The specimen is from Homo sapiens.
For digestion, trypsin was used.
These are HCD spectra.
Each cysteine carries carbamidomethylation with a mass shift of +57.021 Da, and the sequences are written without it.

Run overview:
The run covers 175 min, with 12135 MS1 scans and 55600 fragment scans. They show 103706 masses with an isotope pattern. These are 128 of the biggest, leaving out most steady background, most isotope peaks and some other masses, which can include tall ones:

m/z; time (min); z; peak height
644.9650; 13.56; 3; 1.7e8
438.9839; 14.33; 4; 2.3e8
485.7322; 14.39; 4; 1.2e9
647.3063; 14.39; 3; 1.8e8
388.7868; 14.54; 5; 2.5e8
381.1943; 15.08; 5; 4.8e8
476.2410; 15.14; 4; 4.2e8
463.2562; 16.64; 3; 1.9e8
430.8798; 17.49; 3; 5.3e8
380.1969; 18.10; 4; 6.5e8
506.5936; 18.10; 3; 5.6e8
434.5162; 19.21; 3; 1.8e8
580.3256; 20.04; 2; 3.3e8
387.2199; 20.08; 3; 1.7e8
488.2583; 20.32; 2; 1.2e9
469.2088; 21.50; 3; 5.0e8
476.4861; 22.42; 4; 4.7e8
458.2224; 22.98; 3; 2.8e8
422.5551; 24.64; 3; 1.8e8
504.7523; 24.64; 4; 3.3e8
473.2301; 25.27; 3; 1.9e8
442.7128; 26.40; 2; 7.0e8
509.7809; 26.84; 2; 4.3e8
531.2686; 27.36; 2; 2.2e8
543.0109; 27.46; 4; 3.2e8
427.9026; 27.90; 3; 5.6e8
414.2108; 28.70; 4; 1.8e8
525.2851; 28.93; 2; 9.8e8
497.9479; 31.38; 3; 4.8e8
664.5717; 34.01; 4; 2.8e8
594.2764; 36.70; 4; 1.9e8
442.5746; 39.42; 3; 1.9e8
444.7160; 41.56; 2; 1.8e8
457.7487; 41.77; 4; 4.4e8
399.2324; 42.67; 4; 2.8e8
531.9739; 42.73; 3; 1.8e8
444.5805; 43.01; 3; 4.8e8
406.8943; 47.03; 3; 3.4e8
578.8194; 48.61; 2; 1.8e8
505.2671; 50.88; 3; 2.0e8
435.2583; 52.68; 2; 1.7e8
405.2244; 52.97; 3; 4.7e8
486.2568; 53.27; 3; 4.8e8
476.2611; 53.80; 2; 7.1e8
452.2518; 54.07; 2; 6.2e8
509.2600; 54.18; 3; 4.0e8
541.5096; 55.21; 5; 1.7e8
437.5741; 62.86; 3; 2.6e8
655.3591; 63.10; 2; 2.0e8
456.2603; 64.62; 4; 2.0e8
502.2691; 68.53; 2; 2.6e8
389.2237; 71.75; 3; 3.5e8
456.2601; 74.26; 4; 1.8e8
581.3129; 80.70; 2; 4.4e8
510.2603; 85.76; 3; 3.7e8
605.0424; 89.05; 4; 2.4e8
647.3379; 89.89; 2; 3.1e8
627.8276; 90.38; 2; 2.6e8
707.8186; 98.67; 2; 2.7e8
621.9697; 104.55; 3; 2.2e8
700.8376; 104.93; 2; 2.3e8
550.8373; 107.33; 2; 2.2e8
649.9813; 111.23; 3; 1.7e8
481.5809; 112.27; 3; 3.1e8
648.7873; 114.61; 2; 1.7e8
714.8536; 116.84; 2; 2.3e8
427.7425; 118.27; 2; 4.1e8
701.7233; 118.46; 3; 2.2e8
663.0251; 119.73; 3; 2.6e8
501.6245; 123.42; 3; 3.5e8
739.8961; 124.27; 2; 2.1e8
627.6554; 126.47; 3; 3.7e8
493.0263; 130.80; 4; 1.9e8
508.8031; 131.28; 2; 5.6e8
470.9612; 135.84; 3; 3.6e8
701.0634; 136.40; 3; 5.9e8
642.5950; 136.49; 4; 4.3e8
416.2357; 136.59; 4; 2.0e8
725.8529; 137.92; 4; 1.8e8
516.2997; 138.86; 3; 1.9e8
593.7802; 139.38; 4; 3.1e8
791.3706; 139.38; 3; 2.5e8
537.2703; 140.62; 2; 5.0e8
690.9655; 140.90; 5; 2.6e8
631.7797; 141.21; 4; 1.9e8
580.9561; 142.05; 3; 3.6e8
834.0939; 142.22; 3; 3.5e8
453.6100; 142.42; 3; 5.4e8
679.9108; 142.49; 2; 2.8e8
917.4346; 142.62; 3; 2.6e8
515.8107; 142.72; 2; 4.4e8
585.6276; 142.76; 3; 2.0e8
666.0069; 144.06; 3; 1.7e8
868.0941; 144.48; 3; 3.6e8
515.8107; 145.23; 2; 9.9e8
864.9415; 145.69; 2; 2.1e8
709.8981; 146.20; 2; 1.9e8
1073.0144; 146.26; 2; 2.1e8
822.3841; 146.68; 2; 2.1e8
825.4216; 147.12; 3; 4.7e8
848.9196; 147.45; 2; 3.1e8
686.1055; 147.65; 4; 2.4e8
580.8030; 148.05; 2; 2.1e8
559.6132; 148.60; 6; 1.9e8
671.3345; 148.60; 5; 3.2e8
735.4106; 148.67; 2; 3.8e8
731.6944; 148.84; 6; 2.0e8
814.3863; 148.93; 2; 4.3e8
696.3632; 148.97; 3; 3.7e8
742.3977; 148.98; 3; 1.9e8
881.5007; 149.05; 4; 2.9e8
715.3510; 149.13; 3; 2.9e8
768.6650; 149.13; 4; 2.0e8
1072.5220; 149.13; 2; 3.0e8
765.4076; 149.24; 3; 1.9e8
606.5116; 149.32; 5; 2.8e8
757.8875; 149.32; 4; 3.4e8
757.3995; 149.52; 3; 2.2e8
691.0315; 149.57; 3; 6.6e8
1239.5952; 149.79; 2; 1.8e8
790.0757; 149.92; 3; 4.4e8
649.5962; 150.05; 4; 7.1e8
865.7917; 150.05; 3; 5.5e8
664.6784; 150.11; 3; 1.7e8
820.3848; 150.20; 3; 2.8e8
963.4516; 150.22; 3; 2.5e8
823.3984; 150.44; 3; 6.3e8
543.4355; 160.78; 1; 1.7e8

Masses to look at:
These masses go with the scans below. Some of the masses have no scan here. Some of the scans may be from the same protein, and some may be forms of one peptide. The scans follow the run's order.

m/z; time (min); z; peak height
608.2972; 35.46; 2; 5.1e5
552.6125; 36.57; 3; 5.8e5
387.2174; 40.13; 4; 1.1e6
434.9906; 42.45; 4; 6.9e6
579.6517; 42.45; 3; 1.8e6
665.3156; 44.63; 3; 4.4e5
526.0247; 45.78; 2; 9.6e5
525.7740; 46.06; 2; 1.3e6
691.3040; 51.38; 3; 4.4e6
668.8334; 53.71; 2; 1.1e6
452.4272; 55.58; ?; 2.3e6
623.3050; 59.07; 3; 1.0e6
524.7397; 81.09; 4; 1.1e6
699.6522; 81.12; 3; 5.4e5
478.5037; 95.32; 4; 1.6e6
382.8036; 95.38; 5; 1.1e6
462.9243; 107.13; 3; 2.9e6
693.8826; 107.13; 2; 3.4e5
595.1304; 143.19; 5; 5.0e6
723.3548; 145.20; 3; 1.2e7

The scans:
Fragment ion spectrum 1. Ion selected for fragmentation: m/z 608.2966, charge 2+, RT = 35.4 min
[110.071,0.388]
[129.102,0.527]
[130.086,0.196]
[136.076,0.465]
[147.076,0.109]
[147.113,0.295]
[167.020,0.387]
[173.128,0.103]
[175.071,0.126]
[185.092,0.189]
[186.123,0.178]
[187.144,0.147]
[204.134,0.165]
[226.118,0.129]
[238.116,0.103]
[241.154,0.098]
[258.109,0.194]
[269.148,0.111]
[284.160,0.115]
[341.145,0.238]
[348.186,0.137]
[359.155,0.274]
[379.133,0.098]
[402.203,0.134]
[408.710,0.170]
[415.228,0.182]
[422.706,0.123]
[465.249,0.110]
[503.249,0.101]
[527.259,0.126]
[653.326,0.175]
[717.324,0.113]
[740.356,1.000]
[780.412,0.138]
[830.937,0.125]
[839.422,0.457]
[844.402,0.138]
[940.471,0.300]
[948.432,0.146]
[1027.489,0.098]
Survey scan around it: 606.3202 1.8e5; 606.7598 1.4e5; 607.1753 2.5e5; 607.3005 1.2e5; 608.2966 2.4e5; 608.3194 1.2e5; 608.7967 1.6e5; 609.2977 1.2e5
Match: SSTTVSSFANSK
Conf.: firm
Fragment ions: 129.102 [y1-H2O], 130.086 [y1-NH3], 147.076 [a2], 147.113 [y1], 175.071 [b2], 258.109 [b3-H2O], 348.186 [y3], 359.155 [b4-H2O], 402.203 [y4-NH3], 653.326 [y6], 740.356 [y7], 839.422 [y8], 940.471 [y9]

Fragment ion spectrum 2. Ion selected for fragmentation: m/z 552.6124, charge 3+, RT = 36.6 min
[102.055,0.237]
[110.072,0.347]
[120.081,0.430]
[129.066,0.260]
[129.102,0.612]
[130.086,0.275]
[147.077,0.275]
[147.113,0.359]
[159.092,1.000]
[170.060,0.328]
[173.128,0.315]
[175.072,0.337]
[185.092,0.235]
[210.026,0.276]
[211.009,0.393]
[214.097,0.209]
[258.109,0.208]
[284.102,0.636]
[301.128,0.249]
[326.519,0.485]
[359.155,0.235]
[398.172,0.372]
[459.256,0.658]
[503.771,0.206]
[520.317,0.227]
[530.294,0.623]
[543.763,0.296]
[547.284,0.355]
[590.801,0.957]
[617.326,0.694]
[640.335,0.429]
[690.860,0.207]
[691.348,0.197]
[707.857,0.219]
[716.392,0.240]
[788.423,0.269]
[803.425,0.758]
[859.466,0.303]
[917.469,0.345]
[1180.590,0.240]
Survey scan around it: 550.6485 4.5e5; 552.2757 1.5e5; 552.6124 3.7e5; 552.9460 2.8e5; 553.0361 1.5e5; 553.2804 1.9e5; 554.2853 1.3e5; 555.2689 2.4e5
Compared with scan 1, the neutral mass is about 440.24 Da heavier. Recurring here: scan 1's b2 and y1. Moved by the same mass: scan 1's y3 to 788.423 (y8 here), y7 to 1180.590 (y12 here).
Match: SSTTVSSFANSKPGSAK
Conf.: firm
Fragment ions: 120.081 [imm(F)], 129.102 [y1-H2O], 130.086 [y1-NH3], 147.077 [a2], 147.113 [y1], 175.072 [b2], 258.109 [b3-H2O], 359.155 [b4-H2O], 459.256 [y5], 503.771 [y10++], 547.284 [y11++], 590.801 [y12++], 640.335 [y13++], 690.860 [y14++], 788.423 [y8], 859.466 [y9], 1180.590 [y12]

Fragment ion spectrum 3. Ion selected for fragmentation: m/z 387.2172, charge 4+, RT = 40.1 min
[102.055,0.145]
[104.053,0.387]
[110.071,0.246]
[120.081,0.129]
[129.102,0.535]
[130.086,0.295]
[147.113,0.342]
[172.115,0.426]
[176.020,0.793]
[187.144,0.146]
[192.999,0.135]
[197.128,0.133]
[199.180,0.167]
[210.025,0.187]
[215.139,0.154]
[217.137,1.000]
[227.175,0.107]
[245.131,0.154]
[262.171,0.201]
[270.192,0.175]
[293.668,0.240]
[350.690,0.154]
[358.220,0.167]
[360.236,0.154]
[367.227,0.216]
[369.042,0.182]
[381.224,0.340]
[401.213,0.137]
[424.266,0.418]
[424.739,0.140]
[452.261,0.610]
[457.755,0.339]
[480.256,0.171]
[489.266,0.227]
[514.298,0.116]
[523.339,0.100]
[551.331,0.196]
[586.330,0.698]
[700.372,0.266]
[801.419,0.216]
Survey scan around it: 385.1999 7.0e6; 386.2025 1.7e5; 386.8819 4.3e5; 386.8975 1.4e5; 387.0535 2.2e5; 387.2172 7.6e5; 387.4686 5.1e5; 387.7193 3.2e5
Match: ELRAVEDVRPPHK
Conf.: good
Fragment ions: 102.055 [a1], 110.071 [imm(H)], 129.102 [y1-H2O], 130.086 [y1-NH3], 147.113 [y1], 215.139 [a2], 367.227 [y6++], 381.224 [y3], 424.739 [y7++], 452.261 [b4-H2O], 480.256 [y8-H2O++], 489.266 [y8++], 551.331 [b5-H2O], 700.372 [b12++]

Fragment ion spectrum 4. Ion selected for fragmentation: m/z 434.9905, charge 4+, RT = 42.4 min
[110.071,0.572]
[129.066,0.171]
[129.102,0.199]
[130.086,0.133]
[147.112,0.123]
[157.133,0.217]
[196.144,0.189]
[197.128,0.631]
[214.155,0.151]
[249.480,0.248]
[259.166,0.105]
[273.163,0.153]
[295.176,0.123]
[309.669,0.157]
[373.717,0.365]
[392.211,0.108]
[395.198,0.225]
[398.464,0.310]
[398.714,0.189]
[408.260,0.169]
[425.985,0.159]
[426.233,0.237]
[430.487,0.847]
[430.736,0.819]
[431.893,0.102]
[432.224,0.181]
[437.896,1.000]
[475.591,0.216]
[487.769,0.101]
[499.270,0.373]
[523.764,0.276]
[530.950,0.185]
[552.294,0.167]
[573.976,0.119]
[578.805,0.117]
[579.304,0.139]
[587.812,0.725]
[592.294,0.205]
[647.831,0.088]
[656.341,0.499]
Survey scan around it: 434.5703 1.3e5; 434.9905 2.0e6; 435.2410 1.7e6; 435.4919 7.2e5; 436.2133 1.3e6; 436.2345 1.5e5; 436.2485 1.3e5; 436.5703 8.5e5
Match: QIALHAELDRRASEK
Conf.: firm
Fragment ions: 110.071 [imm(H)], 129.102 [y1-H2O], 130.086 [y1-NH3], 147.112 [y1], 214.155 [a2], 249.480 [y6+++], 273.163 [b5-H2O++], 295.176 [b3-H2O], 373.717 [y6++], 392.211 [y10+++], 408.260 [b4-H2O], 430.487 [p-H2O++++], 430.736 [p-NH3++++], 437.896 [y11+++], 475.591 [y12+++], 487.769 [y8++], 499.270 [y13+++], 530.950 [b14+++], 552.294 [y9++], 578.805 [y10-H2O++], 579.304 [y10-NH3++], 587.812 [y10++], 647.831 [y11-NH3++], 656.341 [y11++]

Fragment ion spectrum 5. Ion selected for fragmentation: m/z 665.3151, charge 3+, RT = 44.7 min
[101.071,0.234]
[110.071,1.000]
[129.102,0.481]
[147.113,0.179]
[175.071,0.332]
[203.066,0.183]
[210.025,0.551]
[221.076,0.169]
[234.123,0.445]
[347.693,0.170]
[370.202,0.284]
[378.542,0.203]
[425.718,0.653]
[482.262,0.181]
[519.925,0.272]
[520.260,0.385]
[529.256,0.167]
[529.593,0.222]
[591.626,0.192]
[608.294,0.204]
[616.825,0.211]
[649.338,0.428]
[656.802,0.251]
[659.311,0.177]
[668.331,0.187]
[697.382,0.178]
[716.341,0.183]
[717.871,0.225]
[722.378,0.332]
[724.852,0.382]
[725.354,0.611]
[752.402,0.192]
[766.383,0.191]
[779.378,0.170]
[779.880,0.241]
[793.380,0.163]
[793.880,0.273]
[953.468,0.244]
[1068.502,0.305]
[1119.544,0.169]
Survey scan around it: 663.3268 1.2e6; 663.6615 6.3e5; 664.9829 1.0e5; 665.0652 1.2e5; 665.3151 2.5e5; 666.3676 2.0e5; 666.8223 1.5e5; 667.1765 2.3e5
Match: IERWHQLQNENHVSSD with an M+2 precursor
Conf.: good
Fragment ions: 101.071 [imm(Q)], 110.071 [imm(H)], 203.066 [y2-H2O], 221.076 [y2], 425.718 [b6++], 482.262 [b7++], 659.311 [b10-NH3++], 716.341 [b11-NH3++], 722.378 [b5], 724.852 [b11++], 725.354 [b11++ iso1], 793.380 [b12++], 793.880 [b12++ iso1]

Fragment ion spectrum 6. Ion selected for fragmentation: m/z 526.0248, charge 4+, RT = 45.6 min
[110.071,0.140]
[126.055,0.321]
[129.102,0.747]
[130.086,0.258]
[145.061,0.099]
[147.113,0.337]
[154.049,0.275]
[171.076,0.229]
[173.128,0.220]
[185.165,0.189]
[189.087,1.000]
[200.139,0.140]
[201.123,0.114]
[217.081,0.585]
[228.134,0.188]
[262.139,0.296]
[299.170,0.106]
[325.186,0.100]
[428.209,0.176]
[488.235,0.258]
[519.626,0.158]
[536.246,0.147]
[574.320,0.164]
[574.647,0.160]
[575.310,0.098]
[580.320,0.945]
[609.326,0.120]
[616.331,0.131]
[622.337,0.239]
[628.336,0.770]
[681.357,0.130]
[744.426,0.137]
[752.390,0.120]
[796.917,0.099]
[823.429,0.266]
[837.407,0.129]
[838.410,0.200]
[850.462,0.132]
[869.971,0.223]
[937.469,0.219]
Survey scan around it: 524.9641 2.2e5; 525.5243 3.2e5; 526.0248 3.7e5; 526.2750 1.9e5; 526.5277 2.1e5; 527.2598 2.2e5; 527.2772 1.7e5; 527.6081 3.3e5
Match: SEGSPSQRLENAVKKPEDK with an M+2 precursor
Conf.: good
Fragment ions: 129.102 [y1-H2O], 130.086 [y1-NH3], 145.061 [GS internal], 147.113 [y1], 189.087 [a2], 217.081 [b2], 262.139 [y2], 488.235 [y4], 580.320 [y15+++], 609.326 [y16+++], 616.331 [y5], 628.336 [y17+++], 744.426 [y6], 869.971 [y15++]

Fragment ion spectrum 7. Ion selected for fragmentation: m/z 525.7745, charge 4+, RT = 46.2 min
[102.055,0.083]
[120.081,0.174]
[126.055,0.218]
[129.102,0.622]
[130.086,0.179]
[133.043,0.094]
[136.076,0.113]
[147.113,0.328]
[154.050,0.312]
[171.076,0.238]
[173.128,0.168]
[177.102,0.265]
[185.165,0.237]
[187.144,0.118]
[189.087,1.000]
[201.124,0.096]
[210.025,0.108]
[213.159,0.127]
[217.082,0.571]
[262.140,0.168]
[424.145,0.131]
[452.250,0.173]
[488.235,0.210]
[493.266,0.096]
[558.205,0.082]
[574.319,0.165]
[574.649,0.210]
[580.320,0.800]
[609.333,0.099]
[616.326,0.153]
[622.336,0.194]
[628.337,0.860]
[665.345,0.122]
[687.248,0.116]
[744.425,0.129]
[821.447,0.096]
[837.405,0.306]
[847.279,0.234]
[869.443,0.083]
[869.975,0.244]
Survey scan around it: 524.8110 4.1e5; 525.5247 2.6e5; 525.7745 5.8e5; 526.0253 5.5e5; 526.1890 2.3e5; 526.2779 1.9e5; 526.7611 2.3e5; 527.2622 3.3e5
Match: SEGSPSQRLENAVKKPEDK with an M+1 precursor
Conf.: firm
Fragment ions: 102.055 [imm(E)], 129.102 [y1-H2O], 130.086 [y1-NH3], 147.113 [y1], 189.087 [a2], 217.082 [b2], 262.140 [y2], 488.235 [y4], 580.320 [y15+++], 609.333 [y16+++], 616.326 [y5], 628.337 [y17+++], 744.425 [y6], 821.447 [y14++], 869.975 [y15++]

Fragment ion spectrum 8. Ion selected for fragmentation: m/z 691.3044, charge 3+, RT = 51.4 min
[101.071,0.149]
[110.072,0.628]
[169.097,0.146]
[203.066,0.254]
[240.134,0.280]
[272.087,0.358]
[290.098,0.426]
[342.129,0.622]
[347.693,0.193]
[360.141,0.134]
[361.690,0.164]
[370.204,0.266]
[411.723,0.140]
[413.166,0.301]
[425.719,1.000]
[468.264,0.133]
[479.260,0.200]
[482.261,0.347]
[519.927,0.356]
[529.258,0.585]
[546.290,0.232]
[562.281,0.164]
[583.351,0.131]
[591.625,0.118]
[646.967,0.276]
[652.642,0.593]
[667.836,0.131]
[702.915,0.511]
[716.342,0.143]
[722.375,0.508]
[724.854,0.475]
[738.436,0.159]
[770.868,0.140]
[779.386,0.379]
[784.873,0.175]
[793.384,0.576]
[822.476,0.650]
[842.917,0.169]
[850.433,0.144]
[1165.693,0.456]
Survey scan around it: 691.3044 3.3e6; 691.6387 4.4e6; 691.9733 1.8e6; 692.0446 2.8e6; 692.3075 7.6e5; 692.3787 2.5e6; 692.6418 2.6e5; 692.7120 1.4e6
Match: IERWHQLQNENHVSS[Phospho]D
Conf.: fair
Alternative assignments: IERWHQLQNENHVS[Phospho]SD (speculative)
These differ only in where the modification sits.
Fragment ions under the best match: 101.071 [imm(Q)], 110.072 [imm(H)], 203.066 [y2-H3PO4], 290.098 [y3-H3PO4], 361.690 [b5++], 425.719 [b6++], 482.261 [b7++], 546.290 [b8++], 667.836 [b10++], 716.342 [b11-NH3++], 722.375 [b5], 724.854 [b11++], 784.873 [b12-NH3++], 793.384 [b12++], 842.917 [b13++], 850.433 [b6]

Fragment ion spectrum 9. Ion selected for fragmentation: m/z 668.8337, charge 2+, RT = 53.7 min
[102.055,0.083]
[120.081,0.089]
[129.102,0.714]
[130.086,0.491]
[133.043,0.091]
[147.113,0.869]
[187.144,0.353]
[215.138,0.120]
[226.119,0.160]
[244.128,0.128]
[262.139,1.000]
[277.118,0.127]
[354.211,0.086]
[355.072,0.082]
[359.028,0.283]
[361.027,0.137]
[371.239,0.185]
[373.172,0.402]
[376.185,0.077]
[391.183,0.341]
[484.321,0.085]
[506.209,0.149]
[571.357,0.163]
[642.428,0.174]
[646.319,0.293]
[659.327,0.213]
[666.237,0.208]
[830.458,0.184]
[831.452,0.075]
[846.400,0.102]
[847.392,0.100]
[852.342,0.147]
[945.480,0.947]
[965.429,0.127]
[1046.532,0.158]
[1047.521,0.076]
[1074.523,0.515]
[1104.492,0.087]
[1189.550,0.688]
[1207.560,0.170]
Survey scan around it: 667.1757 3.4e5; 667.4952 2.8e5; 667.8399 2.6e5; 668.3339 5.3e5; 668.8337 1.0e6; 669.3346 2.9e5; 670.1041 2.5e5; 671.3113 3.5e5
Match: TLRISVCDEDK with an M+1 precursor
Conf.: firm
Fragment ions: 102.055 [imm(E)], 129.102 [y1-H2O], 130.086 [y1-NH3], 133.043 [imm(C(cam))], 147.113 [y1], 187.144 [a2], 215.138 [b2], 244.128 [y2-H2O], 262.139 [y2], 354.211 [b3-NH3], 371.239 [b3], 373.172 [y3-H2O], 391.183 [y3], 484.321 [b4], 506.209 [y4], 571.357 [b5], 659.327 [p-H2O++], 666.237 [y5], 830.458 [b7], 852.342 [y7], 945.480 [b8], 965.429 [y8], 1046.532 [a9], 1074.523 [b9], 1104.492 [y9-NH3], 1189.550 [b10]

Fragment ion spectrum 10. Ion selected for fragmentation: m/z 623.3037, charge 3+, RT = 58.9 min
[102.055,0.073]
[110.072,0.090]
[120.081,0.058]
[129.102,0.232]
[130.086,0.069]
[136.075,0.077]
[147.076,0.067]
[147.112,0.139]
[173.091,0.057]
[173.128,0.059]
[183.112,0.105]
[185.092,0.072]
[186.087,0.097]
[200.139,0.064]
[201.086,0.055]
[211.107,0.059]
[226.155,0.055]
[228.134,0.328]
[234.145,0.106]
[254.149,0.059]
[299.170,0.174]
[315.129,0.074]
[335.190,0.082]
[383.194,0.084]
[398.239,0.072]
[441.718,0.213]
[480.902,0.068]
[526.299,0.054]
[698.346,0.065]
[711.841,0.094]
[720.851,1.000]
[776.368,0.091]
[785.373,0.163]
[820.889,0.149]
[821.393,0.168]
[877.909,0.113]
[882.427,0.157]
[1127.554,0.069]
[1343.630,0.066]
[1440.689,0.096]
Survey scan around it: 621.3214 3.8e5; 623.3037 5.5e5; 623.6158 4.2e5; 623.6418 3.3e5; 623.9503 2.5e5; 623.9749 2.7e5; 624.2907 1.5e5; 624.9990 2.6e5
Match: INAEPSESDTARYVTSK
Conf.: firm
Fragment ions: 102.055 [imm(E)], 129.102 [y1-H2O], 130.086 [y1-NH3], 136.075 [imm(Y)], 147.112 [y1], 173.091 [TA internal], 185.092 [PS internal], 186.087 [NA internal], 200.139 [a2], 201.086 [AE internal], 211.107 [b2-NH3], 228.134 [b2], 234.145 [y2], 299.170 [b3], 315.129 [NAE internal], 335.190 [y3], 711.841 [y13-H2O++], 720.851 [y13++], 776.368 [y14-H2O++], 785.373 [y14++], 820.889 [y15++], 821.393 [y15++ iso1], 877.909 [y16++], 1127.554 [y10], 1343.630 [y12], 1440.689 [y13]

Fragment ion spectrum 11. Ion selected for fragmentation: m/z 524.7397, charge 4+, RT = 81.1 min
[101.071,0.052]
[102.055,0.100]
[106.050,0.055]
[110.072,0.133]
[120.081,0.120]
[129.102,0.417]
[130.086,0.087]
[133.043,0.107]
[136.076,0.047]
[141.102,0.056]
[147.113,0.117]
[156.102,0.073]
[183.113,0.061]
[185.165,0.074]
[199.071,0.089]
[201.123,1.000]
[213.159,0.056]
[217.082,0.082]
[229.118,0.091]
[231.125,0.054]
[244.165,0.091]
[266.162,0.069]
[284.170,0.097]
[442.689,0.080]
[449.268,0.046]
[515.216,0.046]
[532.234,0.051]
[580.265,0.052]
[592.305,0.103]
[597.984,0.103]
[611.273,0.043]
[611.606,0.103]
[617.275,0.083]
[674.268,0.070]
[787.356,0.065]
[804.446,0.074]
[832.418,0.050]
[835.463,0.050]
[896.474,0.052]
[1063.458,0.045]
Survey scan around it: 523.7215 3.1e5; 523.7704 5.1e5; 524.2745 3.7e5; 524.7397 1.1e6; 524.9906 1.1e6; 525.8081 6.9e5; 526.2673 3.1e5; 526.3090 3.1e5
Match: DIEDGDKFICNDDFKHK
Conf.: good
Fragment ions: 102.055 [imm(E)], 110.072 [imm(H)], 120.081 [imm(F)], 129.102 [y1-H2O], 130.086 [y1-NH3], 133.043 [imm(C(cam))], 147.113 [y1], 201.123 [a2], 229.118 [b2], 266.162 [y2-H2O], 284.170 [y2], 532.234 [y8++], 580.265 [y14+++], 1063.458 [y8]

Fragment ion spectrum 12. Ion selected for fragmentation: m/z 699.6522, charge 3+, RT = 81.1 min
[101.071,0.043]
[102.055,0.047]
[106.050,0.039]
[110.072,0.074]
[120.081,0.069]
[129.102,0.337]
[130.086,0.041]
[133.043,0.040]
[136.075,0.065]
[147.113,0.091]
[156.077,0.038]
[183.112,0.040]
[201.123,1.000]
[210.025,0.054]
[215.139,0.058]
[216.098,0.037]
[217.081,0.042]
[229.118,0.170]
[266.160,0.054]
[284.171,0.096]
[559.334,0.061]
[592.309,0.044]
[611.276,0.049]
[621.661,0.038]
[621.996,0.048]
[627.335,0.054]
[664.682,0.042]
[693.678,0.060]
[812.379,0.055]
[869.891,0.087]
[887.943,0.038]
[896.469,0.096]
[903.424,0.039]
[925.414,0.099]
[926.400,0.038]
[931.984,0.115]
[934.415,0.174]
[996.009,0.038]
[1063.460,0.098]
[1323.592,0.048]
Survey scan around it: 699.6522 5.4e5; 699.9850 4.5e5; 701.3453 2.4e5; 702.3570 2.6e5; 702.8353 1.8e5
Match: DIEDGDKFICNDDFKHK with an M+1 precursor
Conf.: firm
Fragment ions: 102.055 [imm(E)], 110.072 [imm(H)], 120.081 [imm(F)], 129.102 [y1-H2O], 130.086 [y1-NH3], 133.043 [imm(C(cam))], 147.113 [y1], 201.123 [a2], 229.118 [b2], 266.160 [y2-H2O], 284.171 [y2], 559.334 [y4], 812.379 [y13++], 869.891 [y14++], 903.424 [y7], 925.414 [y15-H2O++], 934.415 [y15++], 1063.460 [y8]

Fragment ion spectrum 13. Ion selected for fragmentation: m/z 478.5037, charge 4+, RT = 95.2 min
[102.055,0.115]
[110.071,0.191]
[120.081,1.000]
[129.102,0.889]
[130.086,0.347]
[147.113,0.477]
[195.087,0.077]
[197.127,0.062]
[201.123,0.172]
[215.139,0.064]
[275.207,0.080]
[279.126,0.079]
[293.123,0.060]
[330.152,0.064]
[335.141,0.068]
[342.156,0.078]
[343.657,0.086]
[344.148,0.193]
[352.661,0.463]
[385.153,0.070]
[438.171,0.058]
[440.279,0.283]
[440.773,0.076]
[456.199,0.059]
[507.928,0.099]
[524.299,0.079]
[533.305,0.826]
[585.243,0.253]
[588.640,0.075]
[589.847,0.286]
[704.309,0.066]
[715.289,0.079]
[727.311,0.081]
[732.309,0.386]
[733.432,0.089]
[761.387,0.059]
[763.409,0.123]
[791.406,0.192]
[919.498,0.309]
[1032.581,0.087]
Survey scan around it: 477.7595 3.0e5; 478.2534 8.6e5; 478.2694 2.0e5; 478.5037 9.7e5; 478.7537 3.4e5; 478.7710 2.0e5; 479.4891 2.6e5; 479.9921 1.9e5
Match: FGHNEFIGETRFSLKK with an M+1 precursor
Conf.: firm
Fragment ions: 102.055 [imm(E)], 110.071 [imm(H)], 120.081 [imm(F)], 129.102 [y1-H2O], 130.086 [y1-NH3], 147.113 [y1], 195.087 [GH internal], 201.123 [SL internal], 275.207 [y2], 293.123 [b5++], 342.156 [b3], 438.171 [GHNE internal], 456.199 [b4], 524.299 [y9-H2O++], 533.305 [y9++], 585.243 [b5], 589.847 [y10++], 704.309 [a6], 715.289 [b6-NH3], 732.309 [b6]

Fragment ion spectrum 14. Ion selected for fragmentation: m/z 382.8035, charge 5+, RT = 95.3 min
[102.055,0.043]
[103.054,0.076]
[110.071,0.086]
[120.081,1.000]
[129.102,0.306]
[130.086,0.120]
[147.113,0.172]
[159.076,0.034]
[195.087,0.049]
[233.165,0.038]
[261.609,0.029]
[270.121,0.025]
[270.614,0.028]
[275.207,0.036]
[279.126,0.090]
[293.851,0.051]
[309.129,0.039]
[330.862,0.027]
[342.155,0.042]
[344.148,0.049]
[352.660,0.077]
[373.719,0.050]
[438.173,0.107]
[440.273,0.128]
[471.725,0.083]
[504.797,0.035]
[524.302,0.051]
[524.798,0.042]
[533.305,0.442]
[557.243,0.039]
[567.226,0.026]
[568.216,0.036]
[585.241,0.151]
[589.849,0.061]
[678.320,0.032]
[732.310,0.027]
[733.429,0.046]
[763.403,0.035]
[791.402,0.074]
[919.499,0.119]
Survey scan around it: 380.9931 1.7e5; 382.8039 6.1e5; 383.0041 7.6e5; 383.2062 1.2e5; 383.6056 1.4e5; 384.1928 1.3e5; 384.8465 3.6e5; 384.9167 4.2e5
Match: FGHNEFIGETRFSLKK
Conf.: firm
Fragment ions: 102.055 [imm(E)], 110.071 [imm(H)], 120.081 [imm(F)], 129.102 [y1-H2O], 130.086 [y1-NH3], 147.113 [y1], 195.087 [GH internal], 275.207 [y2], 293.851 [y7+++], 309.129 [GHN internal], 342.155 [b3], 438.173 [GHNE internal], 440.273 [y7++], 504.797 [y8++], 524.302 [y9-H2O++], 524.798 [y9-NH3++], 533.305 [y9++], 557.243 [a5], 567.226 [b5-H2O], 568.216 [b5-NH3], 585.241 [b5], 589.849 [y10++], 732.310 [b6]

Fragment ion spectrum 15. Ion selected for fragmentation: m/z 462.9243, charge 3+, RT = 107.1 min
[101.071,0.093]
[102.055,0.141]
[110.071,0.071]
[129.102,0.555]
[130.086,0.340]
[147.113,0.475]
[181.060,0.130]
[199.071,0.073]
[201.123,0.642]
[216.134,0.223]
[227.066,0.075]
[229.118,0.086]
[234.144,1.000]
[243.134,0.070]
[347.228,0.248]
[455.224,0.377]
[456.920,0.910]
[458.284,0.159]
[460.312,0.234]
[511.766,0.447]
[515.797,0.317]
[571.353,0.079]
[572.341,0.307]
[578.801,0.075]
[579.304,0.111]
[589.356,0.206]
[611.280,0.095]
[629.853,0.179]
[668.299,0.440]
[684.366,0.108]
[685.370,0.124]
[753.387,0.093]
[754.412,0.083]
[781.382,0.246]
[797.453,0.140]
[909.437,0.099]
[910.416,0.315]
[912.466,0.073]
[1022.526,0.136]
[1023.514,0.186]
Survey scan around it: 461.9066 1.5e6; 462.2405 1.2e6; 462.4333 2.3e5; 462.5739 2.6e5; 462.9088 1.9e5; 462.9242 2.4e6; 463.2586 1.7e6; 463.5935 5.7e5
Match: QDLDRGLELISK
Conf.: firm
Fragment ions: 101.071 [a1], 102.055 [imm(E)], 129.102 [y1-H2O], 130.086 [y1-NH3], 147.113 [y1], 201.123 [IS internal], 216.134 [y2-H2O], 227.066 [b2-NH3], 229.118 [DL internal], 234.144 [y2], 243.134 [LE internal], 347.228 [y3], 455.224 [b8-H2O++], 456.920 [p-H2O+++], 458.284 [y8++], 460.312 [y4], 511.766 [b9-H2O++], 515.797 [y9++], 572.341 [y10++], 589.356 [y5], 611.280 [b5-NH3], 629.853 [y11++], 668.299 [b6-NH3], 781.382 [b7-NH3], 909.437 [b8-H2O], 1022.526 [b9-H2O], 1023.514 [b9-NH3]

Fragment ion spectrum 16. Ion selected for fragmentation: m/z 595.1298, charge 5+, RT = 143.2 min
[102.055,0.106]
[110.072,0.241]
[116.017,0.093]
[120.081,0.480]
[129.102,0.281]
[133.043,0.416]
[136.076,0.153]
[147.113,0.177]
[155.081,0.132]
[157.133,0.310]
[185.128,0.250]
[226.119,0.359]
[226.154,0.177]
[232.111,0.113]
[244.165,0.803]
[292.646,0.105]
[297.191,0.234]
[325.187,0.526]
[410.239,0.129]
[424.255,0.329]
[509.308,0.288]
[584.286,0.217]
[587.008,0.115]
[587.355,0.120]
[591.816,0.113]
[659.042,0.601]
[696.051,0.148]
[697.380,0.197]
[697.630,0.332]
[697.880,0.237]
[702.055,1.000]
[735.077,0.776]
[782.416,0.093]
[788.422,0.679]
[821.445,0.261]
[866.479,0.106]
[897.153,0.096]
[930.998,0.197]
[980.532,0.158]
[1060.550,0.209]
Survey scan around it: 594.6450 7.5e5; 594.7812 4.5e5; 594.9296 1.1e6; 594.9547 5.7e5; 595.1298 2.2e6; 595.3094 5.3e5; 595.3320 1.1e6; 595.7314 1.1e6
Match: IAPGAVVCVESEIRGDVTIGPRTVIHPK with an M+1 precursor
Conf.: good
Fragment ions: 102.055 [imm(E)], 110.072 [imm(H)], 129.102 [y1-H2O], 133.043 [imm(C(cam))], 147.113 [y1], 155.081 [PG internal], 157.133 [a2], 185.128 [b2], 226.119 [APG internal], 226.154 [y2-H2O], 244.165 [y2], 297.191 [y5++], 325.187 [PGAV internal], 410.239 [b5], 424.255 [PGAVV internal], 509.308 [b6], 584.286 [PGAVVC internal], 659.042 [y18+++], 702.055 [y19+++], 735.077 [y20+++], 788.422 [y21+++], 821.445 [y22+++], 897.153 [y25+++]

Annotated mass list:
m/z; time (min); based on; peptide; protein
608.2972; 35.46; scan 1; SSTTVSSFANSK; CUL4B
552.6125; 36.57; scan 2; SSTTVSSFANSKPGSAK; CUL4B
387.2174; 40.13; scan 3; ELRAVEDVRPPHK; MAP4K4
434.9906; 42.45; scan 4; QIALHAELDRRASEK; APPL1
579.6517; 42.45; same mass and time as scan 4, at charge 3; QIALHAELDRRASEK; APPL1
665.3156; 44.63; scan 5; IERWHQLQNENHVSSD with an M+2 precursor; RPH3A
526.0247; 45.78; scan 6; SEGSPSQRLENAVKKPEDK with an M+2 precursor; MAP4K4
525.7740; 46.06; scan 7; SEGSPSQRLENAVKKPEDK with an M+1 precursor; MAP4K4
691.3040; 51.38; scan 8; IERWHQLQNENHVSS[Phospho]D (site uncertain); RPH3A
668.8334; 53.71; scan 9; TLRISVCDEDK with an M+1 precursor; RPH3A (or a close relative)
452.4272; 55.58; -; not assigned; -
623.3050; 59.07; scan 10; INAEPSESDTARYVTSK; AGTPBP1
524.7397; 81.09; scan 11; DIEDGDKFICNDDFKHK; CUL4B
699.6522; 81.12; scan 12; DIEDGDKFICNDDFKHK with an M+1 precursor; CUL4B
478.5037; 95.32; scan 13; FGHNEFIGETRFSLKK with an M+1 precursor; RPH3A
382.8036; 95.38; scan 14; FGHNEFIGETRFSLKK; RPH3A
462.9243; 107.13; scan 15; QDLDRGLELISK; TOMM70
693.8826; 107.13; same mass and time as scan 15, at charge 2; QDLDRGLELISK; TOMM70
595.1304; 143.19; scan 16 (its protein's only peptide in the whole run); IAPGAVVCVESEIRGDVTIGPRTVIHPK with an M+1 precursor; DCTN6 (rests on one peptide)
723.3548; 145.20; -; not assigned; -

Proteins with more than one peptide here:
- Scans 1, 2, 11 and 12: 3 peptides of Cullin-4B (CUL4B, Q13620). These scans cover residues 179-195 and 801-817 of its 913 residues.
- Scans 3, 6 and 7: 2 peptides of Mitogen-activated protein kinase kinase kinase kinase 4 (MAP4K4, O95819). These scans cover residues 712-730 and 748-760 of its 1239 residues.
- Scans 5, 8, 9, 13 and 14: 3 peptides of Rabphilin-3A (RPH3A, Q9Y2J0). These scans cover residues 477-503 and 679-694 of its 694 residues. 1 of the peptides could also come from a close relative.